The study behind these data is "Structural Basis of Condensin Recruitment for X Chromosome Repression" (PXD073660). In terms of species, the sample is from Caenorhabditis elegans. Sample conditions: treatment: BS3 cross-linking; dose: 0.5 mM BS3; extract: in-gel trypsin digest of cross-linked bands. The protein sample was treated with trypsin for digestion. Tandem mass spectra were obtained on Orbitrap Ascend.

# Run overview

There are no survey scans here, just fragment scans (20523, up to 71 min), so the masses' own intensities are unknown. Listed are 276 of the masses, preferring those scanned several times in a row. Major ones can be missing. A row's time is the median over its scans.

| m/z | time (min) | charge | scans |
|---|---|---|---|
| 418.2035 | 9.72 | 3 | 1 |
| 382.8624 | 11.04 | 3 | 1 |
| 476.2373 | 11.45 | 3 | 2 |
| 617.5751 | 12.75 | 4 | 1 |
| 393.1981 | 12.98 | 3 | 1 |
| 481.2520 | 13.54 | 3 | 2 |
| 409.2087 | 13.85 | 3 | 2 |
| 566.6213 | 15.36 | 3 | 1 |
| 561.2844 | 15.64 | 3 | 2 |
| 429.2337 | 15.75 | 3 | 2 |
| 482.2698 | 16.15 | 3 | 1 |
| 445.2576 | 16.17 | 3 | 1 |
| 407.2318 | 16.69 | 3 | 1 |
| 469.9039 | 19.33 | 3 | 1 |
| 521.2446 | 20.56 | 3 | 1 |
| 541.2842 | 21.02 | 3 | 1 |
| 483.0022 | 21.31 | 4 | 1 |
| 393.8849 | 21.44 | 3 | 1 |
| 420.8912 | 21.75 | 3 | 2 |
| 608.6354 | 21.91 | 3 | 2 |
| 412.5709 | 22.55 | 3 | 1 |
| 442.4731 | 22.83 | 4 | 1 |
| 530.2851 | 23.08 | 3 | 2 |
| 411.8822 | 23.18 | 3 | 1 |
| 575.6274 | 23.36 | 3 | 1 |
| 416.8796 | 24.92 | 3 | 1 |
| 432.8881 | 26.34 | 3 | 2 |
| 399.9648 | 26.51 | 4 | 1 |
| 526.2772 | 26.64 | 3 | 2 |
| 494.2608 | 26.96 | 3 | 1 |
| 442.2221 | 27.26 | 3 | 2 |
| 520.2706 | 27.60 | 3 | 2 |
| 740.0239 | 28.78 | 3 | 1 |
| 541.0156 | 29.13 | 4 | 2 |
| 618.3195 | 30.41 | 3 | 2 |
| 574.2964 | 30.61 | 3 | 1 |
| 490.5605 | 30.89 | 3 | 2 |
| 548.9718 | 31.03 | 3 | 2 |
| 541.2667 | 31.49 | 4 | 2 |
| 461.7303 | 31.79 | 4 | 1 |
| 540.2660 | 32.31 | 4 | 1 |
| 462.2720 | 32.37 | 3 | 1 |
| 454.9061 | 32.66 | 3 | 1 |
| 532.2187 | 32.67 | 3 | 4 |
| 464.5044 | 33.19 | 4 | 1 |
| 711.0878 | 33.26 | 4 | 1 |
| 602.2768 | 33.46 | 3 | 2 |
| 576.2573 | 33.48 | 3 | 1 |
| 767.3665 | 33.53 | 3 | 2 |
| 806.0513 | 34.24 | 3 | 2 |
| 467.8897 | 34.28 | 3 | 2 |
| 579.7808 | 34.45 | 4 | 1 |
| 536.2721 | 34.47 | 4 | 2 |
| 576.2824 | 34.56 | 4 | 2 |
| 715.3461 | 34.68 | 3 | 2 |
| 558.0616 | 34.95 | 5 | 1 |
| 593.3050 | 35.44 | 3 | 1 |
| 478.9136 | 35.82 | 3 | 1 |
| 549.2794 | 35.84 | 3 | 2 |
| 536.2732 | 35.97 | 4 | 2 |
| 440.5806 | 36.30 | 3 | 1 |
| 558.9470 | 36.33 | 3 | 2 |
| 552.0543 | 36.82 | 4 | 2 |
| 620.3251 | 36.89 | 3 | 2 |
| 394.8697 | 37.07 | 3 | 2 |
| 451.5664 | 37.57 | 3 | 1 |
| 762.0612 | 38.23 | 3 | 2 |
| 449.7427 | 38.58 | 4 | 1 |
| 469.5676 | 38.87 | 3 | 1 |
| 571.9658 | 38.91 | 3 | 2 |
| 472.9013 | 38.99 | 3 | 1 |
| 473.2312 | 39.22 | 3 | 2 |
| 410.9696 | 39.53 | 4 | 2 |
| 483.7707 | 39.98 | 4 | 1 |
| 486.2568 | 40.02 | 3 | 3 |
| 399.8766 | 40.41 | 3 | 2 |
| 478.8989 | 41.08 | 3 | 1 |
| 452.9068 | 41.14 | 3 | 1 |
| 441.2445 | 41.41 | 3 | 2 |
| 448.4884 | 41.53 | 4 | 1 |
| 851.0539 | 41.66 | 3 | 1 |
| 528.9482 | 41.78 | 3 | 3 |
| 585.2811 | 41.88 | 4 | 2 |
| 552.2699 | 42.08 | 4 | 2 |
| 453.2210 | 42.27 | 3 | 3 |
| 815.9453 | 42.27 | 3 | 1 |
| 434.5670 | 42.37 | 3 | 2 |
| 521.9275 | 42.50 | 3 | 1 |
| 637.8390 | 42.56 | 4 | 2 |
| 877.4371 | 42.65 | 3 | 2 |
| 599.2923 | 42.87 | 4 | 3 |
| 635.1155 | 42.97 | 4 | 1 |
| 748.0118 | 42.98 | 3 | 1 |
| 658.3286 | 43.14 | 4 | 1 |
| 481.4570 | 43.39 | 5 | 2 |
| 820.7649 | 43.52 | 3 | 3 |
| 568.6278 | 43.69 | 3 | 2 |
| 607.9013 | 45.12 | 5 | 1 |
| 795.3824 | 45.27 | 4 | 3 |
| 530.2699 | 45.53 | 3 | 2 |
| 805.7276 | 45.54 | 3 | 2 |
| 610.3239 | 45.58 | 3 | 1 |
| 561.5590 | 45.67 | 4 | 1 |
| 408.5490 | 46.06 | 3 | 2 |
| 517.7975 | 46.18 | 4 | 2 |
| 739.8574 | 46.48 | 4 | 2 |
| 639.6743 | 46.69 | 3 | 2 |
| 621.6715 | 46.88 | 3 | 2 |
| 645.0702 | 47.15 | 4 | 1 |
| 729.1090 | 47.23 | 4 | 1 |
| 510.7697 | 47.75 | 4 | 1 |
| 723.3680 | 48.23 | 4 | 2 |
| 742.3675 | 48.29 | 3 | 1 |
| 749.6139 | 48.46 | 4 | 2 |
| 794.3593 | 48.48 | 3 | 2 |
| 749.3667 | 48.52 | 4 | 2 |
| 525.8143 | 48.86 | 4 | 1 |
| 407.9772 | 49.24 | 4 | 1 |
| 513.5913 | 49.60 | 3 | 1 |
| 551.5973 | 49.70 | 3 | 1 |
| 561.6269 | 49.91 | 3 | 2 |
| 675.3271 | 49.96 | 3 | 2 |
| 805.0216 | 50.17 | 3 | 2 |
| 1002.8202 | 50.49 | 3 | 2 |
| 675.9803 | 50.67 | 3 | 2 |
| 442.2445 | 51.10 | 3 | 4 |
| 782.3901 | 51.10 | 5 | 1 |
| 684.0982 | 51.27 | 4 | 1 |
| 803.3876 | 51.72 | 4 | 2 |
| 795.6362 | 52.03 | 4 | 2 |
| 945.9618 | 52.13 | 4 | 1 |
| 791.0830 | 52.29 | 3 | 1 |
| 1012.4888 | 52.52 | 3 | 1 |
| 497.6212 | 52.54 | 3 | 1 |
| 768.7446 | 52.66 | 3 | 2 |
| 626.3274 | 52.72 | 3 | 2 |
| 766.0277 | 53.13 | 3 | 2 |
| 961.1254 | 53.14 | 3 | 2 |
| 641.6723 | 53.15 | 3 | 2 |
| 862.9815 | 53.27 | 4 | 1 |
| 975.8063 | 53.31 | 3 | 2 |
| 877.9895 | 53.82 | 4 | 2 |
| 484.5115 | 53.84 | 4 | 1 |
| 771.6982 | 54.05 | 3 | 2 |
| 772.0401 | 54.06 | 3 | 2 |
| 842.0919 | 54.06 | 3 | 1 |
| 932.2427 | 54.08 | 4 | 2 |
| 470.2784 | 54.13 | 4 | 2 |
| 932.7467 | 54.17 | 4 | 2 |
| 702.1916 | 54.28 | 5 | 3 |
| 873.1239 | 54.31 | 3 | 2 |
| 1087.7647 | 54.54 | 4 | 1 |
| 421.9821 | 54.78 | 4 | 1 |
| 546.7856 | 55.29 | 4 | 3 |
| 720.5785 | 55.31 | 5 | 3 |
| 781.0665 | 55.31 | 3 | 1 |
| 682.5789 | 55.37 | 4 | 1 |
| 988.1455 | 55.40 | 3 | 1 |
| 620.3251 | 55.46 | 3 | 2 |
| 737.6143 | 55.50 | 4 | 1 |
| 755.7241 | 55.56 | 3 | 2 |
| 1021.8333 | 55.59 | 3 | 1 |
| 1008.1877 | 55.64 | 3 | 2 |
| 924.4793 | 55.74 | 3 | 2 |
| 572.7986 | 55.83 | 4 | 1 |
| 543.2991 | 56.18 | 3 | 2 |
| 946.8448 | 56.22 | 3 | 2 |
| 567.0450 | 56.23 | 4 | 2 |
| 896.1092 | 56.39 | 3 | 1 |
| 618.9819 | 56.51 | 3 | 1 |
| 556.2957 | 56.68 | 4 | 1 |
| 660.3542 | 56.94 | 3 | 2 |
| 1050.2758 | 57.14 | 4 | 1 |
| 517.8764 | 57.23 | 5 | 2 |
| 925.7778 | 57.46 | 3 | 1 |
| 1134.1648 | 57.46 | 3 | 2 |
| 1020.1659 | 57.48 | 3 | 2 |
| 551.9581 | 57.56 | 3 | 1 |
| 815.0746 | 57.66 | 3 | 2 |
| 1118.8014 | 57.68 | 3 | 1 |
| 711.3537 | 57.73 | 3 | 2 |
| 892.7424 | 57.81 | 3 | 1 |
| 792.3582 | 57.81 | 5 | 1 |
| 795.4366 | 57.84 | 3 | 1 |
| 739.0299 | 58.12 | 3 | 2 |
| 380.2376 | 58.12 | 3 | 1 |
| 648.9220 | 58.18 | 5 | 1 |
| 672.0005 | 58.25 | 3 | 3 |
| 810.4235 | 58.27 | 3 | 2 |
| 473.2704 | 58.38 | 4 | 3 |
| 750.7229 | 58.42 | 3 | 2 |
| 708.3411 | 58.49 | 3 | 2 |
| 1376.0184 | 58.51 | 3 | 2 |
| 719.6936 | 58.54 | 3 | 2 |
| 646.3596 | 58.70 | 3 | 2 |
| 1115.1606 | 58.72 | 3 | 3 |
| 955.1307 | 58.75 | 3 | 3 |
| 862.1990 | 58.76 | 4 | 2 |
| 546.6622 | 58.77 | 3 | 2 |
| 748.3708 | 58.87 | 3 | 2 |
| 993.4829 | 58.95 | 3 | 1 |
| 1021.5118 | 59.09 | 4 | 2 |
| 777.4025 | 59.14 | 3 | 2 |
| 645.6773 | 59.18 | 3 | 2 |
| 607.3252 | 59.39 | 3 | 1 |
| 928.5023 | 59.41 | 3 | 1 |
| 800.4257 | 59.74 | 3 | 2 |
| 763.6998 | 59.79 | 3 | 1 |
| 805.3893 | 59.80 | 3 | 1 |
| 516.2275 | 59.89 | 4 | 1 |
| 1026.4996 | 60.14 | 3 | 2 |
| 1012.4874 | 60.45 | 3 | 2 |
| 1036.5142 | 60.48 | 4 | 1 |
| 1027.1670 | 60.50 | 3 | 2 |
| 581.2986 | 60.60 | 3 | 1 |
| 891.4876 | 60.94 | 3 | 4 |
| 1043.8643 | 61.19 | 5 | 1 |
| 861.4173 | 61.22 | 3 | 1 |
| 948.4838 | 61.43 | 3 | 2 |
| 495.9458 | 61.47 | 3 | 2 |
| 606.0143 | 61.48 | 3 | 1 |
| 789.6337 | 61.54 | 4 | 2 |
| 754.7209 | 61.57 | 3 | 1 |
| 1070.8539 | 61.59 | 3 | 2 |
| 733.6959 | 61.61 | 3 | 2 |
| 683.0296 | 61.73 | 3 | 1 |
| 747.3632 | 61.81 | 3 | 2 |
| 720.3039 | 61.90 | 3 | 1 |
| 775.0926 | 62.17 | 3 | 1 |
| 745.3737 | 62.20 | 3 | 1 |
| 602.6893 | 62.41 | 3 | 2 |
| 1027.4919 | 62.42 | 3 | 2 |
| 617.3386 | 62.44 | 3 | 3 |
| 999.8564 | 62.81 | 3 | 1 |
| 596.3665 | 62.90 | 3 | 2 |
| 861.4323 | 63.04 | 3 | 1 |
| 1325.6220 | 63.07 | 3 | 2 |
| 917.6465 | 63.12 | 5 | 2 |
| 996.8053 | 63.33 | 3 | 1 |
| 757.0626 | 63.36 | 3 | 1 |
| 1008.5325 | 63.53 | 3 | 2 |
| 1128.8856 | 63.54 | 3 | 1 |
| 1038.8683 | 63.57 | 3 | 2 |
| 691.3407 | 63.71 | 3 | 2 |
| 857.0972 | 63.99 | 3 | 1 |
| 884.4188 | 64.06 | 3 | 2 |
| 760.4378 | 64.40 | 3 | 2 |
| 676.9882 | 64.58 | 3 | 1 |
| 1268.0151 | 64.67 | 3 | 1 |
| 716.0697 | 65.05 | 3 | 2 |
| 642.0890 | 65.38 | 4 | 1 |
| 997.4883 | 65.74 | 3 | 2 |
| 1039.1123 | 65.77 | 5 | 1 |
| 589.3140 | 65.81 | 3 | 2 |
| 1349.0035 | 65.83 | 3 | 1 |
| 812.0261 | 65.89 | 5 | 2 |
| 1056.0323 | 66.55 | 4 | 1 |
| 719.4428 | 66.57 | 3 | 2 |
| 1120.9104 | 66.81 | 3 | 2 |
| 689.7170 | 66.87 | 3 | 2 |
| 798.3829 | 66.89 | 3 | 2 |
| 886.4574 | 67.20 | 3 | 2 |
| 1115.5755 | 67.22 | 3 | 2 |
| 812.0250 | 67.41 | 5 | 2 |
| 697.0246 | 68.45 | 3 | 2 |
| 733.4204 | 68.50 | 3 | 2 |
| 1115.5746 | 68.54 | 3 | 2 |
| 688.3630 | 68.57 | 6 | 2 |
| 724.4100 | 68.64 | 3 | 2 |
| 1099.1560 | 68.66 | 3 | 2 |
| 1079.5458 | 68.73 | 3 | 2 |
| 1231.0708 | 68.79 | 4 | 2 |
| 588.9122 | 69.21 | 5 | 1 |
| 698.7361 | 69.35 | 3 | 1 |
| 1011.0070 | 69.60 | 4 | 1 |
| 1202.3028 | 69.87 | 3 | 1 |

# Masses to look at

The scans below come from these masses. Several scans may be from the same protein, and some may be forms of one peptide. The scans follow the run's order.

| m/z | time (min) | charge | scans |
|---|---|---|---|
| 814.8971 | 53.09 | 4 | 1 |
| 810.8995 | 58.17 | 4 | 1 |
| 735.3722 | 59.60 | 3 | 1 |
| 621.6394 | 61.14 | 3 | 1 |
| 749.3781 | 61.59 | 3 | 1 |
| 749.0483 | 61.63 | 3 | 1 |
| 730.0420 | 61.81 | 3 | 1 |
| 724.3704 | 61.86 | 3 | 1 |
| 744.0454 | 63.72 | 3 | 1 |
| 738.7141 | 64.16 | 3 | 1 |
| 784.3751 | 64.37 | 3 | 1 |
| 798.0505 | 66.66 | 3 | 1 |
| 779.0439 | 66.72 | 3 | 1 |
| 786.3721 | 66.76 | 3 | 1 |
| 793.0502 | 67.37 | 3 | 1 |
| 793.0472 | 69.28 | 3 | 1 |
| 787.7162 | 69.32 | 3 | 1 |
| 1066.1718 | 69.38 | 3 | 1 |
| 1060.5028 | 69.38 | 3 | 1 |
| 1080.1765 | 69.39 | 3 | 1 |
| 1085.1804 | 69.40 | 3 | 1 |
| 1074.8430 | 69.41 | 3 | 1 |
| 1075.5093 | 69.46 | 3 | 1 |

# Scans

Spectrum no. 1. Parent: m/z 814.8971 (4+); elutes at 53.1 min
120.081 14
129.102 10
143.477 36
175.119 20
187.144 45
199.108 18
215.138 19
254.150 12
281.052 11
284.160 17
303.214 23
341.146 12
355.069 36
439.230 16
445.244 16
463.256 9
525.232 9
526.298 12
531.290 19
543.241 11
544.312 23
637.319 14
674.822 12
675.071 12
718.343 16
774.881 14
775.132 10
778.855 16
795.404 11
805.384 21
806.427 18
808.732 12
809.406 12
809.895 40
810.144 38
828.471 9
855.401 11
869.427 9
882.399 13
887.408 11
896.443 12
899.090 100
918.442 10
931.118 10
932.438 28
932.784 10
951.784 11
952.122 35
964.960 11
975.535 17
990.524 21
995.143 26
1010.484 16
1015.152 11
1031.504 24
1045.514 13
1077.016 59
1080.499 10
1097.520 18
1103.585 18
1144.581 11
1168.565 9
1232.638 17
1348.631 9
Peak assignments: 120.081 = imm(F), 175.119 = y1, 187.144 = a2, 215.138 = b2, 303.214 = y2, 341.146 = int. PQD, 445.244 = b4-H2O, 463.256 = b4, 543.241 = int. PQDTT, 544.312 = b5-H2O, 718.343 = y19 3+, 899.090 = y24 3+, 1010.484 = y8, 1077.016 = y19 2+
Peptide candidates: {"TIFTVPQDTTPGATSNDLHHLVSVM(+15.99)C(+57.02)DKR": 0.40}
Protein: Condensin complex subunit 1 (dpy-28, Q9U2M1), if the peptide is right

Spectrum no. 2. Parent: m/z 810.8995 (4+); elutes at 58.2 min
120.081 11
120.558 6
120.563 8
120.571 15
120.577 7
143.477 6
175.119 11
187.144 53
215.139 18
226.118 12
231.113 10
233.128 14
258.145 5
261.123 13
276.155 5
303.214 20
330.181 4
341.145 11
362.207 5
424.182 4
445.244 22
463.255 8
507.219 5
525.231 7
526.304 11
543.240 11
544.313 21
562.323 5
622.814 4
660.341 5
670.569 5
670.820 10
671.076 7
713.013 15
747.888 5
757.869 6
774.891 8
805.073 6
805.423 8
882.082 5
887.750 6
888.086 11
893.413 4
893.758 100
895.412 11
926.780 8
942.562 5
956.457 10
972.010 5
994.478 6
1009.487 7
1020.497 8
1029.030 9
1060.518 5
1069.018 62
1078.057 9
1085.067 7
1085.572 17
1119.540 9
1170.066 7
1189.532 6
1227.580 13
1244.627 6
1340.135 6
Peak assignments: 120.081 = imm(F), 175.119 = y1, 187.144 = a2, 215.139 = b2, 226.118 = int. PQ, 303.214 = y2, 341.145 = int. PQD, 362.207 = b3, 445.244 = b4-H2O, 463.255 = b4, 543.240 = int. PQDTT, 544.313 = b5-H2O, 562.323 = b5, 622.814 = y10 2+, 713.013 = y19 3+, 747.888 = y12 2+, 893.758 = y24 3+, 895.412 = y7, 926.780 = y25 3+, 956.457 = y16 2+, 994.478 = y8, 1009.487 = y27 3+, 1020.497 = y18 2+, 1069.018 = y19 2+, 1119.540 = y20 2+, 1170.066 = y21 2+, 1227.580 = y22 2+, 1244.627 = y10, 1340.135 = y24 2+
Peptide candidates: {"TIFTVPQDTTPGATSNDLHHLVSVMC(+57.02)DKR": 0.99}
Protein: Condensin complex subunit 1 (dpy-28, Q9U2M1)

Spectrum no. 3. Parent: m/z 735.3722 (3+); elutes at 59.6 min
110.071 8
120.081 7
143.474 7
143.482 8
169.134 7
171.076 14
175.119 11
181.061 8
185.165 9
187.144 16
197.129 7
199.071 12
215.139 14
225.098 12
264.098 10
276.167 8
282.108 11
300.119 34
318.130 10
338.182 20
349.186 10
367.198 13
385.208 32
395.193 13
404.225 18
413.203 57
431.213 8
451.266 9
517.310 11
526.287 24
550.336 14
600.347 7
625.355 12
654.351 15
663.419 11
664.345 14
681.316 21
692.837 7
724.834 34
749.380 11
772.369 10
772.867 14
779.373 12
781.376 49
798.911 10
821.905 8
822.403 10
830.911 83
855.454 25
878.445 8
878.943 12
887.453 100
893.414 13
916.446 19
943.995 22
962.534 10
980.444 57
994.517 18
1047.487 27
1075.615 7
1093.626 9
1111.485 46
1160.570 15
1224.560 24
Peak assignments: 110.071 = imm(H), 175.119 = y1, 187.144 = int. TI-CO, 197.129 = int. TI-H2O, 199.071 = b2-H2O, 215.139 = int. TI, 225.098 = int. SH, 276.167 = y2, 300.119 = b3-H2O, 318.130 = b3, 338.182 = int. LSH, 404.225 = y3, 413.203 = b4-H2O, 431.213 = b4, 451.266 = int. LSHL, 517.310 = y4, 526.287 = b5-H2O, 600.347 = y5-CH4SO, 625.355 = b6-H2O, 664.345 = y5, 681.316 = y11 2+, 692.837 = y12-CH4SO 2+, 724.834 = y12 2+, 749.380 = y13-CH4SO 2+, 772.369 = y13-H2O 2+, 772.867 = y13-NH3 2+, 779.373 = y6, 781.376 = y13 2+, 798.911 = y14-CH4SO 2+, 821.905 = y14-H2O 2+, 822.403 = y14-NH3 2+, 830.911 = y14 2+, 855.454 = y15-CH4SO 2+, 878.445 = y15-H2O 2+, 878.943 = y15-NH3 2+, 887.453 = y15 2+, 893.414 = y7, 916.446 = y8-CH4SO, 943.995 = y16 2+, 962.534 = b9-H2O, 980.444 = y8, 994.517 = y17 2+, 1047.487 = y9-CH4SO, 1075.615 = b10-H2O, 1093.626 = b10, 1111.485 = y9, 1160.570 = y10-CH4SO, 1224.560 = y10
Peptide candidates: {"ESTILVLSHLMSNDM(+15.99)IQTR": 0.99}
Protein: Condensin complex subunit 1 (dpy-28, Q9U2M1)

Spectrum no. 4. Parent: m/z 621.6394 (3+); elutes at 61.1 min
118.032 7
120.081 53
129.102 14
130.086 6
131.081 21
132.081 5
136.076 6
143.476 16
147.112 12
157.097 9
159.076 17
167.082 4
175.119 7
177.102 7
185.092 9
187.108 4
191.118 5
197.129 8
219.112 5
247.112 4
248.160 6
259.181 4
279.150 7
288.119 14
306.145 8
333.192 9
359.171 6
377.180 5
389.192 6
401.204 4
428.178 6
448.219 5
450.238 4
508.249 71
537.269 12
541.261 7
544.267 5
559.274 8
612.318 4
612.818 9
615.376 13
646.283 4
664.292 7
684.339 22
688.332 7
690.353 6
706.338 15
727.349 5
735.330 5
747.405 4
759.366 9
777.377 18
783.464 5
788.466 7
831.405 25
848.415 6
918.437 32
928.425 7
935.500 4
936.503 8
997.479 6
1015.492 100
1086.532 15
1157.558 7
Peak assignments: 120.081 = imm(F), 129.102 = y1-H2O, 130.086 = y1-NH3, 131.081 = a2, 147.112 = y1, 157.097 = int. PS-CO, 159.076 = b2, 167.082 = int. PS-H2O, 185.092 = int. PS, 191.118 = int. AF-CO, 219.112 = int. AF, 248.160 = y2, 288.119 = b3, 306.145 = int. SAF, 377.180 = int. SAFA, 401.204 = b4, 450.238 = y4, 508.249 = y9 2+, 537.269 = y5, 541.261 = b6-H2O, 559.274 = b6, 684.339 = y6, 688.332 = y13 2+, 706.338 = b7, 759.366 = b8-H2O, 777.377 = b8, 831.405 = y7, 848.415 = b9, 918.437 = y8, 997.479 = y9-H2O, 1015.492 = y9, 1086.532 = y10, 1157.558 = y11
Peptide candidates: {"SAEISAFAAPSFFSAMTK": 0.99}
Protein: Condensin complex subunit 1 (dpy-28, Q9U2M1)

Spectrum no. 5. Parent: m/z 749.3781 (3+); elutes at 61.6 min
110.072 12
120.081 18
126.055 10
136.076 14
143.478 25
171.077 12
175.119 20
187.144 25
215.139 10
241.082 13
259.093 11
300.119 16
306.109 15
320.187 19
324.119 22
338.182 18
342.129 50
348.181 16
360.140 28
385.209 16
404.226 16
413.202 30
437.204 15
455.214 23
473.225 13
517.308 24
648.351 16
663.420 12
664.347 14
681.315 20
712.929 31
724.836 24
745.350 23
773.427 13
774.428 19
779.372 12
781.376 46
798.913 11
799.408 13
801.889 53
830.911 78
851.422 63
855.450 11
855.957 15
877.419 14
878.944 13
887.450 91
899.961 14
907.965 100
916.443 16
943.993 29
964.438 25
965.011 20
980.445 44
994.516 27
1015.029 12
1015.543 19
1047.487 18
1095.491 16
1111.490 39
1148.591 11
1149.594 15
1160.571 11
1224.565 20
Against scan 3, the neutral mass is about 42.02 Da heavier. The peaks in common include that scan's y10, y11 2+, y12 2+, y13 2+, y14 2+, y15 2+, y16 2+ and y17 2+. Shifted by that mass: that scan's b3 to 360.140, b4 to 473.225.
Peak assignments: 110.072 = imm(H), 175.119 = y1, 187.144 = int. TI-CO, 215.139 = int. TI, 241.082 = b2-H2O, 259.093 = b2, 338.182 = int. LSH, 342.129 = b3-H2O, 360.140 = b3, 404.226 = y3, 455.214 = b4-H2O, 473.225 = b4, 517.308 = y4, 664.347 = y5, 681.315 = y11 2+, 724.836 = y12 2+, 779.372 = y6, 781.376 = y13 2+, 798.913 = y14-CH4SO 2+, 799.408 = y14-CH4SO 2+ iso1, 830.911 = y14 2+, 855.450 = y15-CH4SO 2+, 855.957 = y15-CH4SO 2+ iso1, 878.944 = y15-NH3 2+, 887.450 = y15 2+, 916.443 = y8-CH4SO, 943.993 = y16 2+, 980.445 = y8, 994.516 = y17 2+, 1047.487 = y9-CH4SO, 1111.490 = y9, 1160.571 = y10-CH4SO, 1224.565 = y10
Peptide candidates: {"(+42.01)-ESTILVLSHLMSNDM(+15.99)IQTR": 0.85}
Protein: Condensin complex subunit 1 (dpy-28, Q9U2M1)

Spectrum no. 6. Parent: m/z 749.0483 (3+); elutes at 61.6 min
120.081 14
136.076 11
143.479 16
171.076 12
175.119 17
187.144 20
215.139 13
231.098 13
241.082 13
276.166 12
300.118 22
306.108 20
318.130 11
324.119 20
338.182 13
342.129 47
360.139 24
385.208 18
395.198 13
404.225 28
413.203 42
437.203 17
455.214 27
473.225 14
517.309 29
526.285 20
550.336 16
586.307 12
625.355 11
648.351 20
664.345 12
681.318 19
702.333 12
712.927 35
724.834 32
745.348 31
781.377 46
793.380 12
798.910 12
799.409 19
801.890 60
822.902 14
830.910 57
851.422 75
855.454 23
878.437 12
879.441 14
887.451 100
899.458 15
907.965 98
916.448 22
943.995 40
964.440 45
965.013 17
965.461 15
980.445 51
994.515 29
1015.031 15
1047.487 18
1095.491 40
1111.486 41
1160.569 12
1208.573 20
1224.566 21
Compared with scan 3, this peptide measures about 41.03 Da heavier. Shared peaks include that scan's b3, y1, y2, y3 and y4. Shifted by that mass, divided by the ion's charge: scan 3's y12 2+ to 745.348, y13 2+ to 801.890, y14 2+ to 851.422, y15 2+ to 907.965, y17 2+ to 1015.031.
Peak assignments: 175.119 = y1, 276.166 = y2, 300.118 = b3-H2O, 318.130 = b3, 404.225 = y3, 413.203 = b4-H2O, 517.309 = y4, 526.285 = b5-H2O, 625.355 = b6-H2O, 648.351 = y5, 745.348 = y12 2+, 793.380 = y13-NH3 2+, 801.890 = y13 2+, 851.422 = y14 2+, 899.458 = y15-NH3 2+, 907.965 = y15 2+, 1015.031 = y17 2+, 1095.491 = y9, 1208.573 = y10
Peptide candidates: {"ESTILVLSH(+57.02)LMSNDMIQTR": 0.75}
Protein: Condensin complex subunit 1 (dpy-28, Q9U2M1), if the peptide is right

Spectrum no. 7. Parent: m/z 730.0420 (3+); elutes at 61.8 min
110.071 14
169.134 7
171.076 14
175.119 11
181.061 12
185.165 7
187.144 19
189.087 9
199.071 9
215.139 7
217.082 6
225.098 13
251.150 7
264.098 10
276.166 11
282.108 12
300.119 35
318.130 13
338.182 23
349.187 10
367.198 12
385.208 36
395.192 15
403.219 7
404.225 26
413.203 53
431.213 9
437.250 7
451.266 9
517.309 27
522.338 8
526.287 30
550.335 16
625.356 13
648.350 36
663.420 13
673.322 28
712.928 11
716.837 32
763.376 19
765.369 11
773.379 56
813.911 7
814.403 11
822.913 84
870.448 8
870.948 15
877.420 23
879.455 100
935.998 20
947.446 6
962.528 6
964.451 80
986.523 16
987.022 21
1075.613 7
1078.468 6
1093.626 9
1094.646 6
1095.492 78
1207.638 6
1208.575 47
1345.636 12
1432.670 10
Relative to scan 3, this peptide measures about 15.99 Da lighter. Shared peaks include that scan's b3, b4, b10, y1, y2, y3 and y4. Moved by the same mass: that scan's y5 to 648.350, y6 to 763.376, y7 to 877.420, y8 to 964.451, y9 to 1095.492.
Peak assignments: 110.071 = imm(H), 175.119 = y1, 187.144 = int. TI-CO, 189.087 = a2, 199.071 = b2-H2O, 215.139 = int. TI, 217.082 = b2, 225.098 = int. SH, 251.150 = int. HL, 276.166 = y2, 300.119 = b3-H2O, 318.130 = b3, 338.182 = int. LSH, 403.219 = a4, 404.225 = y3, 413.203 = b4-H2O, 431.213 = b4, 437.250 = int. VLSH, 451.266 = int. LSHL, 517.309 = y4, 526.287 = b5-H2O, 625.356 = b6-H2O, 648.350 = y5, 673.322 = y11 2+, 716.837 = y12 2+, 763.376 = y6, 773.379 = y13 2+, 813.911 = y14-H2O 2+, 814.403 = y14-NH3 2+, 822.913 = y14 2+, 870.448 = y15-H2O 2+, 870.948 = y15-NH3 2+, 877.420 = y7, 879.455 = y15 2+, 935.998 = y16 2+, 962.528 = b9-H2O, 964.451 = y8, 986.523 = y17 2+, 987.022 = y17 2+ iso1, 1075.613 = b10-H2O, 1078.468 = y9-NH3, 1093.626 = b10, 1095.492 = y9, 1208.575 = y10, 1345.636 = y11, 1432.670 = y12
Peptide candidates: {"ESTILVLSHLMSNDMIQTR": 0.99}
Protein: Condensin complex subunit 1 (dpy-28, Q9U2M1)

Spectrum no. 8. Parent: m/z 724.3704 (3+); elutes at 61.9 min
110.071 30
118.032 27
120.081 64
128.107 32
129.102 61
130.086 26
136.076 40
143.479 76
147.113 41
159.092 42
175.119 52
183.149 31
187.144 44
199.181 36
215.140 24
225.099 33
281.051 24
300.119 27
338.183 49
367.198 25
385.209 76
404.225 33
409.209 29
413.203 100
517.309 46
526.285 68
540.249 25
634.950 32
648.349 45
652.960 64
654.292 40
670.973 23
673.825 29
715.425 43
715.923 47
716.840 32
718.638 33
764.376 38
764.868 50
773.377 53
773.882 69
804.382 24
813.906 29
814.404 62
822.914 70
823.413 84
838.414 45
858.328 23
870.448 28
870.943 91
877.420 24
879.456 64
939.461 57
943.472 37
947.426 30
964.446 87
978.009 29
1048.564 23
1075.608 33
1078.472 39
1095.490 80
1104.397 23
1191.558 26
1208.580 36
Peak assignments: nothing assigned
Peptide candidates: no reliable match

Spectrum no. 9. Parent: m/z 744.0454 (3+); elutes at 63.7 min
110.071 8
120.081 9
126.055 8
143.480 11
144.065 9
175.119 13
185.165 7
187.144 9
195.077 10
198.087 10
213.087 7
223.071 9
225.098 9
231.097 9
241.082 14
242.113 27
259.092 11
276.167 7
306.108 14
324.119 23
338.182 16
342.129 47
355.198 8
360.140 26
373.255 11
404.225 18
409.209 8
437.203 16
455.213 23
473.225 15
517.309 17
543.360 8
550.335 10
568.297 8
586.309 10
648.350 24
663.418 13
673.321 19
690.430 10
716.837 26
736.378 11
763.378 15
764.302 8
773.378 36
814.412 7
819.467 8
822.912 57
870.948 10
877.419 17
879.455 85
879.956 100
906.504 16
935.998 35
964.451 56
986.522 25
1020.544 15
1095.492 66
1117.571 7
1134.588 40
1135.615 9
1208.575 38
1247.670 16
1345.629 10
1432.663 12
Against scan 5, this peptide measures about 16.00 Da lighter. The peaks in common include that scan's b2, b3, b4, y1, y3 and y4. Shifted by that mass: scan 5's y5 to 648.350, y6 to 763.378, y8 to 964.451, y9 to 1095.492, y10 to 1208.575.
Peak assignments: 110.071 = imm(H), 144.065 = a1, 175.119 = y1, 225.098 = int. SH, 231.097 = a2, 241.082 = b2-H2O, 259.092 = b2, 276.167 = y2, 338.182 = int. LSH, 342.129 = b3-H2O, 360.140 = b3, 404.225 = y3, 455.213 = b4-H2O, 473.225 = b4, 517.309 = y4, 568.297 = b5-H2O, 586.309 = b5, 648.350 = y5, 673.321 = y11 2+, 716.837 = y12 2+, 763.378 = y6, 773.378 = y13 2+, 822.912 = y14 2+, 870.948 = y15-NH3 2+, 877.419 = y7, 879.455 = y15 2+, 879.956 = y15 2+ iso1, 935.998 = y16 2+, 964.451 = y8, 986.522 = y17 2+, 1095.492 = y9, 1208.575 = y10, 1345.629 = y11, 1432.663 = y12
Peptide candidates: {"(+42.01)-ESTILVLSHLMSNDMIQTR": 0.80}
Protein: Condensin complex subunit 1 (dpy-28, Q9U2M1), if the peptide is right

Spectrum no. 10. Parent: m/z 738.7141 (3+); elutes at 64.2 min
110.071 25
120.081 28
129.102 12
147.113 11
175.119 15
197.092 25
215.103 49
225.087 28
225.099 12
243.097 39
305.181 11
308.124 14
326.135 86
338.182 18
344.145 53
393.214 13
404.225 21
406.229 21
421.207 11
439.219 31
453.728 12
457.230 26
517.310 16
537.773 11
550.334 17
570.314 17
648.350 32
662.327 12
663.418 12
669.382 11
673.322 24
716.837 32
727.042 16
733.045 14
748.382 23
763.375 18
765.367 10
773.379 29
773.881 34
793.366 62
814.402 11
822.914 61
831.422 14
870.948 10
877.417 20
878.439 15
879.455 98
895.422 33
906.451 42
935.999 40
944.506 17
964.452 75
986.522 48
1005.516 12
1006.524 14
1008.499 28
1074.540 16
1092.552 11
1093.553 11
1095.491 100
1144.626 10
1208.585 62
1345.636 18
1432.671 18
Relative to scan 7, this peptide measures about 26.02 Da heavier. Recurring here: scan 7's y11 2+, y12, y12 2+, y13 2+, y14 2+, y15 2+, y16 2+ and y17 2+. Shifted by that mass: that scan's b2 to 243.097, b3 to 344.145, b4 to 457.230.
Peak assignments: 110.071 = imm(H), 175.119 = y1, 215.103 = a2, 225.087 = b2-H2O, 225.099 = int. SH, 243.097 = b2, 326.135 = b3-H2O, 338.182 = int. LSH, 344.145 = b3, 404.225 = y3, 439.219 = y7 2+, 457.230 = b4, 517.310 = y4, 570.314 = b5, 648.350 = y5, 669.382 = b6, 673.322 = y11 2+, 716.837 = y12 2+, 733.045 = precursor-NH3 3+, 763.375 = y6, 773.379 = y13 2+, 773.881 = y13 2+ iso1, 814.402 = y14-NH3 2+, 822.914 = y14 2+, 870.948 = y15-NH3 2+, 877.417 = y7, 879.455 = y15 2+, 935.999 = y16 2+, 964.452 = y8, 986.522 = y17 2+, 1095.491 = y9, 1208.585 = y10, 1345.636 = y11, 1432.671 = y12
Peptide candidates: {"(+26.02)-ESTILVLSHLMSNDMIQTR": 0.90}
Protein: Condensin complex subunit 1 (dpy-28, Q9U2M1)

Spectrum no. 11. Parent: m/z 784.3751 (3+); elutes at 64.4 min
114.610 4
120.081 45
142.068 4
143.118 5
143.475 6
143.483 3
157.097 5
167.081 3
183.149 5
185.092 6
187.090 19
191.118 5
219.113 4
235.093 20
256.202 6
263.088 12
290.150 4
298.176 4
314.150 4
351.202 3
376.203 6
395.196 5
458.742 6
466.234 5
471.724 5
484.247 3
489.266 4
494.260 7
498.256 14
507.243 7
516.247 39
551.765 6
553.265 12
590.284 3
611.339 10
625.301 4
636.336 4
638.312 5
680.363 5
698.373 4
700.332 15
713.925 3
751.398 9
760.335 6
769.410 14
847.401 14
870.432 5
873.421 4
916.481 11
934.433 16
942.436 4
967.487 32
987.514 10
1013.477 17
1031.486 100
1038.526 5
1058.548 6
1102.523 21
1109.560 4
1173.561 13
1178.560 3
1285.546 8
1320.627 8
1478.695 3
Peak assignments: 120.081 = imm(F), 157.097 = int. PS-CO, 167.081 = int. PS-H2O, 185.092 = int. PS, 191.118 = int. AF-CO, 219.113 = int. AF, 235.093 = a2, 263.088 = b2, 290.150 = int. AFA, 298.176 = int. PLS, 395.196 = y3, 466.234 = y4, 484.247 = y9-CH4SO 2+, 489.266 = y5-CH4SO, 498.256 = int. PLSAE, 507.243 = y9-H2O 2+, 516.247 = y9 2+, 551.765 = y10 2+, 553.265 = y5, 611.339 = int. PLSAEI, 636.336 = y6-CH4SO, 700.332 = y6, 760.335 = b7, 847.401 = y7, 870.432 = y8-CH4SO, 873.421 = b8, 934.433 = y8, 942.436 = b9-H2O, 967.487 = y9-CH4SO, 1013.477 = b10-H2O, 1031.486 = b10, 1038.526 = y10-CH4SO, 1102.523 = y10, 1109.560 = y11-CH4SO, 1173.561 = y11, 1178.560 = b11, 1320.627 = b13, 1478.695 = y14
Peptide candidates: {"MMPLSAEISAFAAPSFFSAM(+15.99)TK": 0.99}
Protein: Condensin complex subunit 1 (dpy-28, Q9U2M1)

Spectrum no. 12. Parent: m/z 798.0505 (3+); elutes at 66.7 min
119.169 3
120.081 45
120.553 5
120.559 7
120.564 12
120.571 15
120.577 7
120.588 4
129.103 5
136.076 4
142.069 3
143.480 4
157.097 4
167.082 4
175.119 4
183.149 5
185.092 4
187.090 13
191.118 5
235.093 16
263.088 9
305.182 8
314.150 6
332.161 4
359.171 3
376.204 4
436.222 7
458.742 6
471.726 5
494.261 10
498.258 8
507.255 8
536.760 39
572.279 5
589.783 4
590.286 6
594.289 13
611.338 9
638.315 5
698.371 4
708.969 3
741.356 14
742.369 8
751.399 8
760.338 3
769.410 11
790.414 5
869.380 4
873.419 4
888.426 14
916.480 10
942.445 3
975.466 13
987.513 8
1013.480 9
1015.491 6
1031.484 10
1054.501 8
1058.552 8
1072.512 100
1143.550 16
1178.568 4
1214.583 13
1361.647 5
Peak assignments: 120.081 = imm(F), 157.097 = int. PS-CO, 167.082 = int. PS-H2O, 185.092 = int. PS, 235.093 = a2, 263.088 = b2, 305.182 = y2, 314.150 = int. PSF-H2O, 332.161 = int. PSF, 436.222 = y3, 498.258 = int. PLSAE, 507.255 = y4, 536.760 = y9 2+, 572.279 = y10 2+, 594.289 = y5, 611.338 = int. PLSAEI, 741.356 = y6, 760.338 = b7, 873.419 = b8, 888.426 = y7, 942.445 = b9-H2O, 975.466 = y8, 1013.480 = b10-H2O, 1031.484 = b10, 1054.501 = y9-H2O, 1072.512 = y9, 1143.550 = y10, 1178.568 = b11, 1214.583 = y11, 1361.647 = y12
Peptide candidates: {"MMPLSAEISAFAAPSFFSAMTK(+57.02)": 0.40, "MMPLSAEISAFAAPSFFSAM(+57.02)TK": 0.25}
The site of the modification is ambiguous.
Protein: Condensin complex subunit 1 (dpy-28, Q9U2M1), if the peptide is right

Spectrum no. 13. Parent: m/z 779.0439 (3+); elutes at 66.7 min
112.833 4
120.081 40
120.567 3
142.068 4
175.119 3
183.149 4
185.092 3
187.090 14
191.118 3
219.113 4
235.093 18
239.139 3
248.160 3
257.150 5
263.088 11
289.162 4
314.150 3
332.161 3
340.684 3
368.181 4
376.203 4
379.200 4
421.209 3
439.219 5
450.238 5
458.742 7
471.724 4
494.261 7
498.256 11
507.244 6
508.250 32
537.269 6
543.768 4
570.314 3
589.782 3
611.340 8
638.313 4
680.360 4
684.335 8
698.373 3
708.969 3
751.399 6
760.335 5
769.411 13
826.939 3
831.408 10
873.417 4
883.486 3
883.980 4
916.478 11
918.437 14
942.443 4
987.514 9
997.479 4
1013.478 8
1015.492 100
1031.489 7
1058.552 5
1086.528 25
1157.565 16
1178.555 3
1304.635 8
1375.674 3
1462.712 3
Compared with scan 11, this peptide measures about 15.99 Da lighter. Shared peaks include that scan's b2, b7, b8, b10 and b11. Shifted by that mass: scan 11's y3 to 379.200, y4 to 450.238, y5 to 537.269, y6 to 684.335, y7 to 831.408.
Peak assignments: 120.081 = imm(F), 185.092 = int. PS, 191.118 = int. AF-CO, 219.113 = int. AF, 235.093 = a2, 248.160 = y2, 263.088 = b2, 314.150 = int. PSF-H2O, 332.161 = int. PSF, 379.200 = y3, 450.238 = y4, 498.256 = int. PLSAE, 508.250 = y9 2+, 537.269 = y5, 543.768 = y10 2+, 611.340 = int. PLSAEI, 684.335 = y6, 760.335 = b7, 831.408 = y7, 873.417 = b8, 918.437 = y8, 942.443 = b9-H2O, 997.479 = y9-H2O, 1013.478 = b10-H2O, 1015.492 = y9, 1031.489 = b10, 1086.528 = y10, 1157.565 = y11, 1178.555 = b11, 1304.635 = y12, 1375.674 = y13, 1462.712 = y14
Peptide candidates: {"MMPLSAEISAFAAPSFFSAMTK": 0.99}
Protein: Condensin complex subunit 1 (dpy-28, Q9U2M1)

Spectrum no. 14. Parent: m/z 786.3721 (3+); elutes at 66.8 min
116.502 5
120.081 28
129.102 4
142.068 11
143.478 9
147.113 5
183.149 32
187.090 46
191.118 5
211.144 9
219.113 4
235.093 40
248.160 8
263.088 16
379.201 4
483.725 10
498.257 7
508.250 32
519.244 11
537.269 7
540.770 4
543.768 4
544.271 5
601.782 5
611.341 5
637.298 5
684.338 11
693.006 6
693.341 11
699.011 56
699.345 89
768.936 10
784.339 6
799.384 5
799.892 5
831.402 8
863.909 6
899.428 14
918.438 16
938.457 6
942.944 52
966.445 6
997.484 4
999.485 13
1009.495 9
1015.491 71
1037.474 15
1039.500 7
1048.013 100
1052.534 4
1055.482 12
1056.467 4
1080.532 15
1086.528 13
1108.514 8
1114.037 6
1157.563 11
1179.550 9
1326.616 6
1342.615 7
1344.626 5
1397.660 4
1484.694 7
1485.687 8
Peak assignments: nothing assigned
Peptide candidates: unknown

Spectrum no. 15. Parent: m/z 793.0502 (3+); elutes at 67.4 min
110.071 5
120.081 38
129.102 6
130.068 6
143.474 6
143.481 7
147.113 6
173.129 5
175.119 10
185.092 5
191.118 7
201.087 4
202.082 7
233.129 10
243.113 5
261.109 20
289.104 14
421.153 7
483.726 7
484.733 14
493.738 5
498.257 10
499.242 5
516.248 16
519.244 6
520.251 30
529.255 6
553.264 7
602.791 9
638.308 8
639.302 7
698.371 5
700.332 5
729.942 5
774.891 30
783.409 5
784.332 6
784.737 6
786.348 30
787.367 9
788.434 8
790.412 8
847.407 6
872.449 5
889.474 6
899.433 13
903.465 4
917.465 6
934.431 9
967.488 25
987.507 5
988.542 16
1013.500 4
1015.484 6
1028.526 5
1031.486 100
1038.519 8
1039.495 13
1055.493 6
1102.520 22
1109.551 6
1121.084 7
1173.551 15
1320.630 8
Against scan 11, the neutral mass is about 26.03 Da heavier. Recurring here: scan 11's y5, y6, y7, y8, y9 2+, y10 and y11. Shifted by that mass: that scan's b7 to 786.348, b8 to 899.433.
Peak assignments: 120.081 = imm(F), 129.102 = y1-H2O, 130.068 = a1, 147.113 = y1, 185.092 = int. PS, 201.087 = int. AE, 261.109 = a2, 289.104 = b2, 498.257 = int. PLSAE, 499.242 = b4, 516.248 = y9 2+, 553.264 = y5, 639.302 = b6-H2O, 700.332 = y6, 786.348 = b7, 787.367 = precursor-NH3 3+, 847.407 = y7, 899.433 = b8, 934.431 = y8, 967.488 = y9-CH4SO, 1031.486 = y9, 1038.519 = y10-CH4SO, 1039.495 = b10-H2O, 1102.520 = y10, 1173.551 = y11, 1320.630 = y12
Peptide candidates: {"(+26.02)-MMPLSAEISAFAAPSFFSAM(+15.99)TK": 0.75}
Protein: Condensin complex subunit 1 (dpy-28, Q9U2M1), if the peptide is right

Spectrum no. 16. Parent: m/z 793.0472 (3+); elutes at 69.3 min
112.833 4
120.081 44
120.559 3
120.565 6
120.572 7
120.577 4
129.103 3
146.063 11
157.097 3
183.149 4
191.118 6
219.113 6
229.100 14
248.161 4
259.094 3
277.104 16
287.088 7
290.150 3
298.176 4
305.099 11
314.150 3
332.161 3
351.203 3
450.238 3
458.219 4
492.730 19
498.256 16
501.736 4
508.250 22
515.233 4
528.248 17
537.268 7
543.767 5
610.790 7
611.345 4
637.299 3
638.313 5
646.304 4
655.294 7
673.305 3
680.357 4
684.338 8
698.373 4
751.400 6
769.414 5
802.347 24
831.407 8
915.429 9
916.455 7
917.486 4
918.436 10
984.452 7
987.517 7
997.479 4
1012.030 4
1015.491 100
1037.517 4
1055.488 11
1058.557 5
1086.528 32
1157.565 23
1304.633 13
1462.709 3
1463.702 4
Compared with scan 13, the neutral mass is about 42.01 Da heavier. The peaks in common include that scan's y8, y9, y9 2+, y10, y10 2+, y11, y12 and y14. Shifted by that mass: scan 13's b2 to 305.099, b7 to 802.347, b8 to 915.429.
Peak assignments: 120.081 = imm(F), 129.103 = y1-H2O, 146.063 = a1, 191.118 = int. AF-CO, 219.113 = int. AF, 229.100 = int. MP, 248.161 = y2, 277.104 = a2, 287.088 = b2-H2O, 290.150 = int. AFA, 298.176 = int. PLS, 305.099 = b2, 314.150 = int. PSF-H2O, 332.161 = int. PSF, 450.238 = y4, 498.256 = int. PLSAE, 508.250 = y9 2+, 515.233 = b4, 537.268 = y5, 543.767 = y10 2+, 637.299 = int. PSFFSA, 655.294 = b6-H2O, 673.305 = b6, 684.338 = y6, 802.347 = b7, 831.407 = y7, 915.429 = b8, 918.436 = y8, 984.452 = b9-H2O, 997.479 = y9-H2O, 1015.491 = y9, 1055.488 = b10-H2O, 1086.528 = y10, 1157.565 = y11, 1304.633 = y12, 1462.709 = y14, 1463.702 = y14 iso1
Peptide candidates: {"(+42.01)-MMPLSAEISAFAAPSFFSAMTK": 0.65}
Protein: Condensin complex subunit 1 (dpy-28, Q9U2M1), if the peptide is right

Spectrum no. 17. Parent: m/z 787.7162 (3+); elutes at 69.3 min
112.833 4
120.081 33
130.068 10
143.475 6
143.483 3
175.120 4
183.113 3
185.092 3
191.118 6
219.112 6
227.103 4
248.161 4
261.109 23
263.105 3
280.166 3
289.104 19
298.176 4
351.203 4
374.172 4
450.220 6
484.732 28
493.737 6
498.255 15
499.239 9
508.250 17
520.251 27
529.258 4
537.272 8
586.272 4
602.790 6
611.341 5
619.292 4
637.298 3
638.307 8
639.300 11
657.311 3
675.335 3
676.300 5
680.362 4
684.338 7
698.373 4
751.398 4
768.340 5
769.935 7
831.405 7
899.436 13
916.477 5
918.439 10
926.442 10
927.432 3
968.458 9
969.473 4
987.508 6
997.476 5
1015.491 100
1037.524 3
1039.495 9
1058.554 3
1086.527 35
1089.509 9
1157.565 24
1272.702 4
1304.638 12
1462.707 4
Compared with scan 13, the neutral mass is about 26.02 Da heavier. Shared peaks include scan 13's y7, y8, y9, y9 2+, y10, y11, y12 and y14. Moved by the same mass: that scan's b2 to 289.104, b8 to 899.436.
Peak assignments: 120.081 = imm(F), 130.068 = a1, 185.092 = int. PS, 191.118 = int. AF-CO, 219.112 = int. AF, 248.161 = y2, 261.109 = a2, 280.166 = int. PLS-H2O, 289.104 = b2, 298.176 = int. PLS, 498.255 = int. PLSAE, 499.239 = b4, 508.250 = y9 2+, 537.272 = y5, 586.272 = b5, 611.341 = int. PLSAEI, 637.298 = int. PSFFSA, 639.300 = b6-H2O, 657.311 = b6, 684.338 = y6, 768.340 = b7-H2O, 831.405 = y7, 899.436 = b8, 918.439 = y8, 968.458 = b9-H2O, 997.476 = y9-H2O, 1015.491 = y9, 1039.495 = b10-H2O, 1086.527 = y10, 1157.565 = y11, 1304.638 = y12, 1462.707 = y14
Peptide candidates: {"(+26.02)-MMPLSAEISAFAAPSFFSAMTK": 0.65}
Protein: Condensin complex subunit 1 (dpy-28, Q9U2M1), if the peptide is right

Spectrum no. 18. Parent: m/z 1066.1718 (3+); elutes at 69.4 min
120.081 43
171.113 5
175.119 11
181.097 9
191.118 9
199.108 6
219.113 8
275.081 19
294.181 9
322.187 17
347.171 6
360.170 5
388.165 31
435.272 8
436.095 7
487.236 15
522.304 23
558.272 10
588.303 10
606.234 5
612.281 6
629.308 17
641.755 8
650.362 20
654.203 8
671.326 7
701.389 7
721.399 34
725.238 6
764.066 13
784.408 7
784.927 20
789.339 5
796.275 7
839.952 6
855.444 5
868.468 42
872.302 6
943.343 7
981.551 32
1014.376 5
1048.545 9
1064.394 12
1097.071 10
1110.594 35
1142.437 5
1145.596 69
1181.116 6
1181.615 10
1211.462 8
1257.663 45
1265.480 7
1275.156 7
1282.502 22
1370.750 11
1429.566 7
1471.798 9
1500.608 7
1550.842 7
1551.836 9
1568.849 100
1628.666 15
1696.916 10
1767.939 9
Peak assignments: 120.081 = imm(F), 171.113 = int. VA, 175.119 = y1, 181.097 = int. PT-H2O, 191.118 = int. FA-CO, 199.108 = int. PT, 219.113 = int. FA, 275.081 = b2, 322.187 = y2, 347.171 = int. FAQ, 360.170 = a3, 388.165 = b3, 435.272 = y3, 436.095 = int. C(+57.02)C(+57.02)D, 487.236 = b4, 522.304 = y4, 558.272 = b5, 588.303 = int. PTLFE, 612.281 = b6-NH3, 629.308 = b6, 650.362 = y5, 701.389 = int. PTLFEL, 721.399 = y6, 784.927 = y13 2+, 789.339 = b7, 839.952 = y14-H2O 2+, 868.468 = y7, 981.551 = y8, 1064.394 = b9, 1110.594 = y9, 1211.462 = b10, 1257.663 = y10, 1265.480 = b11-NH3, 1282.502 = b11, 1370.750 = y11, 1429.566 = b12, 1471.798 = y12, 1500.608 = b13, 1550.842 = y13-H2O, 1551.836 = y13-H2O iso1, 1568.849 = y13, 1628.666 = b14, 1696.916 = y14, 1767.939 = y15
Peptide candidates: {"C(+57.02)NLVAAC(+57.02)C(+57.02)DFAFAQPTLFELFAQSLFR": 0.99}
Protein: Condensin complex subunit 1 (dpy-28, Q9U2M1)

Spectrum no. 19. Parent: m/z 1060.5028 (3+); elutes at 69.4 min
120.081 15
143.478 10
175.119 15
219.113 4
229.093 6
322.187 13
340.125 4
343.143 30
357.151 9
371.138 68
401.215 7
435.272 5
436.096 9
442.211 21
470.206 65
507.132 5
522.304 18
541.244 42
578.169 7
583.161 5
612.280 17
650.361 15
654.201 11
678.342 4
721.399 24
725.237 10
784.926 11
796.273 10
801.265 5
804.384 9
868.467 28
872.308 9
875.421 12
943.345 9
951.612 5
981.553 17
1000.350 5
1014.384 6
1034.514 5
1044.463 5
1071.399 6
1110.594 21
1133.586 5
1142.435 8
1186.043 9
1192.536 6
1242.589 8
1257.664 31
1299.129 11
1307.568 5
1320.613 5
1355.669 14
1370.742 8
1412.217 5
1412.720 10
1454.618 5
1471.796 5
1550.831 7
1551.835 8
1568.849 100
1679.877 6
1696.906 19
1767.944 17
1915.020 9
Against scan 18, the neutral mass is about 17.01 Da lighter. Recurring here: scan 18's y9, y10, y11, y12, y13, y13 2+, y14 and y15.
Peak assignments: 120.081 = imm(F), 175.119 = y1, 219.113 = int. FA, 322.187 = y2, 343.143 = a3, 371.138 = b3, 435.272 = y3, 436.096 = int. C(+57.02)C(+57.02)D, 442.211 = a4, 470.206 = b4, 507.132 = int. AC(+57.02)C(+57.02)D, 522.304 = y4, 541.244 = b5, 583.161 = int. C(+57.02)C(+57.02)DF, 612.280 = b6, 650.361 = y5, 721.399 = y6, 784.926 = y13 2+, 868.467 = y7, 981.553 = y8, 1110.594 = y9, 1257.664 = y10, 1370.742 = y11, 1471.796 = y12, 1550.831 = y13-H2O, 1551.835 = y13-H2O iso1, 1568.849 = y13, 1679.877 = y14-NH3, 1696.906 = y14, 1767.944 = y15, 1915.020 = y16
Peptide candidates: {"C(+57.02)N(-17.03)LVAAC(+57.02)C(+57.02)DFAFAQPTLFELFAQSLFR": 0.75}
Protein: Condensin complex subunit 1 (dpy-28, Q9U2M1), if the peptide is right

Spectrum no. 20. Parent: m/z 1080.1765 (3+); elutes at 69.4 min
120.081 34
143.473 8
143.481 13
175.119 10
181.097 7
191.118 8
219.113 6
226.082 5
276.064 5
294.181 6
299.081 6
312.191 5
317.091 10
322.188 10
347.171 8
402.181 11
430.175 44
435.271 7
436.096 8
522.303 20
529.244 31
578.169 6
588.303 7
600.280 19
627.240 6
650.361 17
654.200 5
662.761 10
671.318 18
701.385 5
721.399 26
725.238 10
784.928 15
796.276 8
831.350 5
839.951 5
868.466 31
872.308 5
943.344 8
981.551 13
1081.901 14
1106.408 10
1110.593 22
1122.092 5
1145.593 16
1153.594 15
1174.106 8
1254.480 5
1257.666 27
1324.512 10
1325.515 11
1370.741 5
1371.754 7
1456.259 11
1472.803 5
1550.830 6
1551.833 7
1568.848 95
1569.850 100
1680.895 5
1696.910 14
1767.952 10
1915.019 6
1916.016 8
Compared with scan 18, the neutral mass is about 42.01 Da heavier. Shared peaks include that scan's y8, y9, y10, y11, y13, y13 2+, y14 and y15. Moved by the same mass: that scan's b2 to 317.091, b3 to 430.175, b4 to 529.244, b5 to 600.280, b6 to 671.318.
Peak assignments: 120.081 = imm(F), 175.119 = y1, 191.118 = int. FA-CO, 219.113 = int. FA, 276.064 = int. C(+57.02)D, 294.181 = int. PTL-H2O, 299.081 = b2-H2O, 312.191 = int. PTL, 317.091 = b2, 322.188 = y2, 347.171 = int. FAQ, 402.181 = a3, 430.175 = b3, 435.271 = y3, 436.096 = int. C(+57.02)C(+57.02)D, 522.303 = y4, 529.244 = b4, 588.303 = int. PTLFE, 600.280 = b5, 650.361 = y5, 671.318 = b6, 701.385 = int. PTLFEL, 721.399 = y6, 784.928 = y13 2+, 831.350 = b7, 839.951 = y14-H2O 2+, 868.466 = y7, 981.551 = y8, 1106.408 = b9, 1110.593 = y9, 1257.666 = y10, 1324.512 = b11, 1325.515 = b11 iso1, 1370.741 = y11, 1371.754 = y11 iso1, 1550.830 = y13-H2O, 1551.833 = y13-NH3, 1568.848 = y13, 1569.850 = y13 iso1, 1696.910 = y14, 1767.952 = y15, 1915.019 = y16, 1916.016 = y16 iso1
Peptide candidates: {"(+42.01)-C(+57.02)NLVAAC(+57.02)C(+57.02)DFAFAQPTLFELFAQSLFR": 0.85}
Protein: Condensin complex subunit 1 (dpy-28, Q9U2M1)

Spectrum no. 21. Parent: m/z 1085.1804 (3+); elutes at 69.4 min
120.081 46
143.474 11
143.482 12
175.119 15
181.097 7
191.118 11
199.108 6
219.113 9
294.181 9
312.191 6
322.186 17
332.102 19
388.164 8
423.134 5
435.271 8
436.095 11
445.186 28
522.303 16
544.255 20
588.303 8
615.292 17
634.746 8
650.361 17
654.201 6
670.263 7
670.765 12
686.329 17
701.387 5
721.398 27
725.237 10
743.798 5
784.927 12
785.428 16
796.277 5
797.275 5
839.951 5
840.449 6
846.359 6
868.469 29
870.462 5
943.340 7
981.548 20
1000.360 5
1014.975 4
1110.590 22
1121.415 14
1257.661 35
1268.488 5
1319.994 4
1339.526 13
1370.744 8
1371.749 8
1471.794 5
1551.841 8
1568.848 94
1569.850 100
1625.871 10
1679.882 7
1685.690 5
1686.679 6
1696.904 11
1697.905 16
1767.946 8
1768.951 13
Against scan 18, this peptide measures about 57.03 Da heavier. Recurring here: scan 18's y9, y10, y11, y12, y13, y13 2+, y14 and y15. Moved by the same mass: scan 18's b2 to 332.102, b3 to 445.186, b4 to 544.255, b5 to 615.292, b6 to 686.329.
Peak assignments: 120.081 = imm(F), 175.119 = y1, 181.097 = int. PT-H2O, 191.118 = int. FA-CO, 199.108 = int. PT, 219.113 = int. FA, 294.181 = int. PTL-H2O, 312.191 = int. PTL, 322.186 = y2, 332.102 = b2, 423.134 = int. C(+57.02)DF, 435.271 = y3, 436.095 = int. C(+57.02)C(+57.02)D, 445.186 = b3, 522.303 = y4, 544.255 = b4, 588.303 = int. PTLFE, 615.292 = b5, 650.361 = y5, 686.329 = b6, 701.387 = int. PTLFEL, 721.398 = y6, 784.927 = y13 2+, 785.428 = y13 2+ iso1, 839.951 = y14-H2O 2+, 840.449 = y14-NH3 2+, 846.359 = b7, 868.469 = y7, 981.548 = y8, 1110.590 = y9, 1121.415 = b9, 1257.661 = y10, 1268.488 = b10, 1339.526 = b11, 1370.744 = y11, 1371.749 = y11 iso1, 1471.794 = y12, 1568.848 = y13, 1569.850 = y13 iso1, 1679.882 = y14-NH3, 1685.690 = b14, 1686.679 = b14 iso1, 1696.904 = y14, 1697.905 = y14 iso1, 1767.946 = y15, 1768.951 = y15 iso1
Peptide candidates: {"(+57.02)-C(+57.02)NLVAAC(+57.02)C(+57.02)DFAFAQPTLFELFAQSLFR": 0.65}
Protein: Condensin complex subunit 1 (dpy-28, Q9U2M1), if the peptide is right

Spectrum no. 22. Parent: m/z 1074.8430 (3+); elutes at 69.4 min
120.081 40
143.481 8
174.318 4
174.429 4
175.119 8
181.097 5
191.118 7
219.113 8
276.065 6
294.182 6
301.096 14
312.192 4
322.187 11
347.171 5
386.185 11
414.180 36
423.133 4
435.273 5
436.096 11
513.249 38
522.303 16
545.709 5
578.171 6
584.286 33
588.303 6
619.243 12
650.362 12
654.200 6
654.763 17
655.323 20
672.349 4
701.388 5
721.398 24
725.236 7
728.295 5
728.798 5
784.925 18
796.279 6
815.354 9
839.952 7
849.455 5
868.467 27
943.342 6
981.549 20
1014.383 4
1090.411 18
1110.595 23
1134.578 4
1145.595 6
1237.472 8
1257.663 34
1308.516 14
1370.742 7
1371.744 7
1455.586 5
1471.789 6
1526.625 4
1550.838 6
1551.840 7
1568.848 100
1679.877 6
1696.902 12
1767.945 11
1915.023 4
Compared with scan 18, the neutral mass is about 26.01 Da heavier. Shared peaks include that scan's y9, y10, y11, y12, y13, y13 2+, y14 and y15. Shifted by that mass: scan 18's b2 to 301.096, b3 to 414.180, b4 to 513.249, b5 to 584.286, b6 to 655.323.
Peak assignments: 120.081 = imm(F), 175.119 = y1, 191.118 = int. FA-CO, 219.113 = int. FA, 276.065 = int. C(+57.02)D, 294.182 = int. PTL-H2O, 301.096 = b2, 312.192 = int. PTL, 322.187 = y2, 347.171 = int. FAQ, 386.185 = a3, 414.180 = b3, 423.133 = int. C(+57.02)DF, 435.273 = y3, 436.096 = int. C(+57.02)C(+57.02)D, 513.249 = b4, 522.303 = y4, 584.286 = b5, 588.303 = int. PTLFE, 650.362 = y5, 655.323 = b6, 701.388 = int. PTLFEL, 721.398 = y6, 784.925 = y13 2+, 815.354 = b7, 839.952 = y14-H2O 2+, 868.467 = y7, 981.549 = y8, 1090.411 = b9, 1110.595 = y9, 1237.472 = b10, 1257.663 = y10, 1308.516 = b11, 1370.742 = y11, 1371.744 = y11 iso1, 1455.586 = b12, 1471.789 = y12, 1526.625 = b13, 1550.838 = y13-H2O, 1551.840 = y13-H2O iso1, 1568.848 = y13, 1679.877 = y14-NH3, 1696.902 = y14, 1767.945 = y15, 1915.023 = y16
Peptide candidates: {"(+26.02)-C(+57.02)NLVAAC(+57.02)C(+57.02)DFAFAQPTLFELFAQSLFR": 0.90}
Protein: Condensin complex subunit 1 (dpy-28, Q9U2M1)

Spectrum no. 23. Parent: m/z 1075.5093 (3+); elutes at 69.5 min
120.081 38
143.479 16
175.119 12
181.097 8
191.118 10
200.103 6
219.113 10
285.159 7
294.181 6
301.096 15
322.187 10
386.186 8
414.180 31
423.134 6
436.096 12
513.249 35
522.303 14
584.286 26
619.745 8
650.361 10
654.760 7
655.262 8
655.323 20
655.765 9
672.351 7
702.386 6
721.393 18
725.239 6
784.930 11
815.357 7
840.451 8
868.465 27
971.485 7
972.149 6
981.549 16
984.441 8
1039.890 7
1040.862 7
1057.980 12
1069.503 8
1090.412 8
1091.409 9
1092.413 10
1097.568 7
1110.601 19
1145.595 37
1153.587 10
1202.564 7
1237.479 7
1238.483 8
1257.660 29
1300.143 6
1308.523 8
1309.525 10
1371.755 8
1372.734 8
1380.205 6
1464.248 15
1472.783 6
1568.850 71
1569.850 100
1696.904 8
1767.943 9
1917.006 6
Compared with scan 18, the neutral mass is about 28.01 Da heavier. Shared peaks include that scan's y7, y8, y9, y10, y13, y13 2+, y14 and y15.
Peak assignments: 120.081 = imm(F), 175.119 = y1, 322.187 = y2, 423.134 = int. C(+57.02)DF, 436.096 = int. C(+57.02)C(+57.02)D, 522.303 = y4, 650.361 = y5, 721.393 = y6, 784.930 = y13 2+, 840.451 = y14-NH3 2+, 868.465 = y7, 981.549 = y8, 1069.503 = precursor-H2O 3+, 1110.601 = y9, 1257.660 = y10, 1568.850 = y13, 1569.850 = y13 iso1, 1696.904 = y14, 1767.943 = y15
Peptide candidates: {"(+28.03)-C(+57.02)NLVAAC(+57.02)C(+57.02)DFAFAQPTLFELFAQSLFR": 0.90}
Protein: Condensin complex subunit 1 (dpy-28, Q9U2M1)

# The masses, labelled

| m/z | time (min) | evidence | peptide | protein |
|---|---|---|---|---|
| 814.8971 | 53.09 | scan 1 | TIFTVPQDTTPGATSNDLHHLVSVM(+15.99)C(+57.02)DKR (only a guess) | dpy-28, if the peptide is right |
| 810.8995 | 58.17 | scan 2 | TIFTVPQDTTPGATSNDLHHLVSVMC(+57.02)DKR | dpy-28 |
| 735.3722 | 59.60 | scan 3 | ESTILVLSHLMSNDM(+15.99)IQTR | dpy-28 |
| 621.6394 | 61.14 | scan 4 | SAEISAFAAPSFFSAMTK | dpy-28 |
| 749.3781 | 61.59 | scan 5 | (+42.01)-ESTILVLSHLMSNDM(+15.99)IQTR | dpy-28 |
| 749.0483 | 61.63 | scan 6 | ESTILVLSH(+57.02)LMSNDMIQTR (uncertain) | dpy-28, if the peptide is right |
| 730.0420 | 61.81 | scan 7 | ESTILVLSHLMSNDMIQTR | dpy-28 |
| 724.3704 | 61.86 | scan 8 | not assigned | - |
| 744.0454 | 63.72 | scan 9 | (+42.01)-ESTILVLSHLMSNDMIQTR (uncertain) | dpy-28, if the peptide is right |
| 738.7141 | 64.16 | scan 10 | (+26.02)-ESTILVLSHLMSNDMIQTR | dpy-28 |
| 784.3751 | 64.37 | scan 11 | MMPLSAEISAFAAPSFFSAM(+15.99)TK | dpy-28 |
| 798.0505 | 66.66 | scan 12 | MMPLSAEISAFAAPSFFSAMTK(+57.02) (only a guess) | dpy-28, if the peptide is right |
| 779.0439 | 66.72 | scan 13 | MMPLSAEISAFAAPSFFSAMTK | dpy-28 |
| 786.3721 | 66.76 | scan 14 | not assigned | - |
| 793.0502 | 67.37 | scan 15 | (+26.02)-MMPLSAEISAFAAPSFFSAM(+15.99)TK (uncertain) | dpy-28, if the peptide is right |
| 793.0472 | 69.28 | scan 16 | (+42.01)-MMPLSAEISAFAAPSFFSAMTK (uncertain) | dpy-28, if the peptide is right |
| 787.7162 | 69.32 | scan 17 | (+26.02)-MMPLSAEISAFAAPSFFSAMTK (uncertain) | dpy-28, if the peptide is right |
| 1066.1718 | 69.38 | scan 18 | C(+57.02)NLVAAC(+57.02)C(+57.02)DFAFAQPTLFELFAQSLFR | dpy-28 |
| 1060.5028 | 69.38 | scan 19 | C(+57.02)N(-17.03)LVAAC(+57.02)C(+57.02)DFAFAQPTLFELFAQSLFR (uncertain) | dpy-28, if the peptide is right |
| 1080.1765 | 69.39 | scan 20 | (+42.01)-C(+57.02)NLVAAC(+57.02)C(+57.02)DFAFAQPTLFELFAQSLFR | dpy-28 |
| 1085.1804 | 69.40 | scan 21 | (+57.02)-C(+57.02)NLVAAC(+57.02)C(+57.02)DFAFAQPTLFELFAQSLFR (uncertain) | dpy-28, if the peptide is right |
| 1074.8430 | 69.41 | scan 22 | (+26.02)-C(+57.02)NLVAAC(+57.02)C(+57.02)DFAFAQPTLFELFAQSLFR | dpy-28 |
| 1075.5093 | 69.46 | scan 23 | (+28.03)-C(+57.02)NLVAAC(+57.02)C(+57.02)DFAFAQPTLFELFAQSLFR | dpy-28 |

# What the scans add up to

- Scans 2, 3, 4, 5, 7, 10, 11, 13, 18, 20, 22 and 23: 5 peptides of Condensin complex subunit 1 (dpy-28, Q9U2M1). These scans cover residues 1085-1113, 1152-1173, 1181-1207 and 1218-1236 of its 1499 residues. Scans 1, 6, 9, 12, 15, 16, 17, 19 and 21 may belong here too.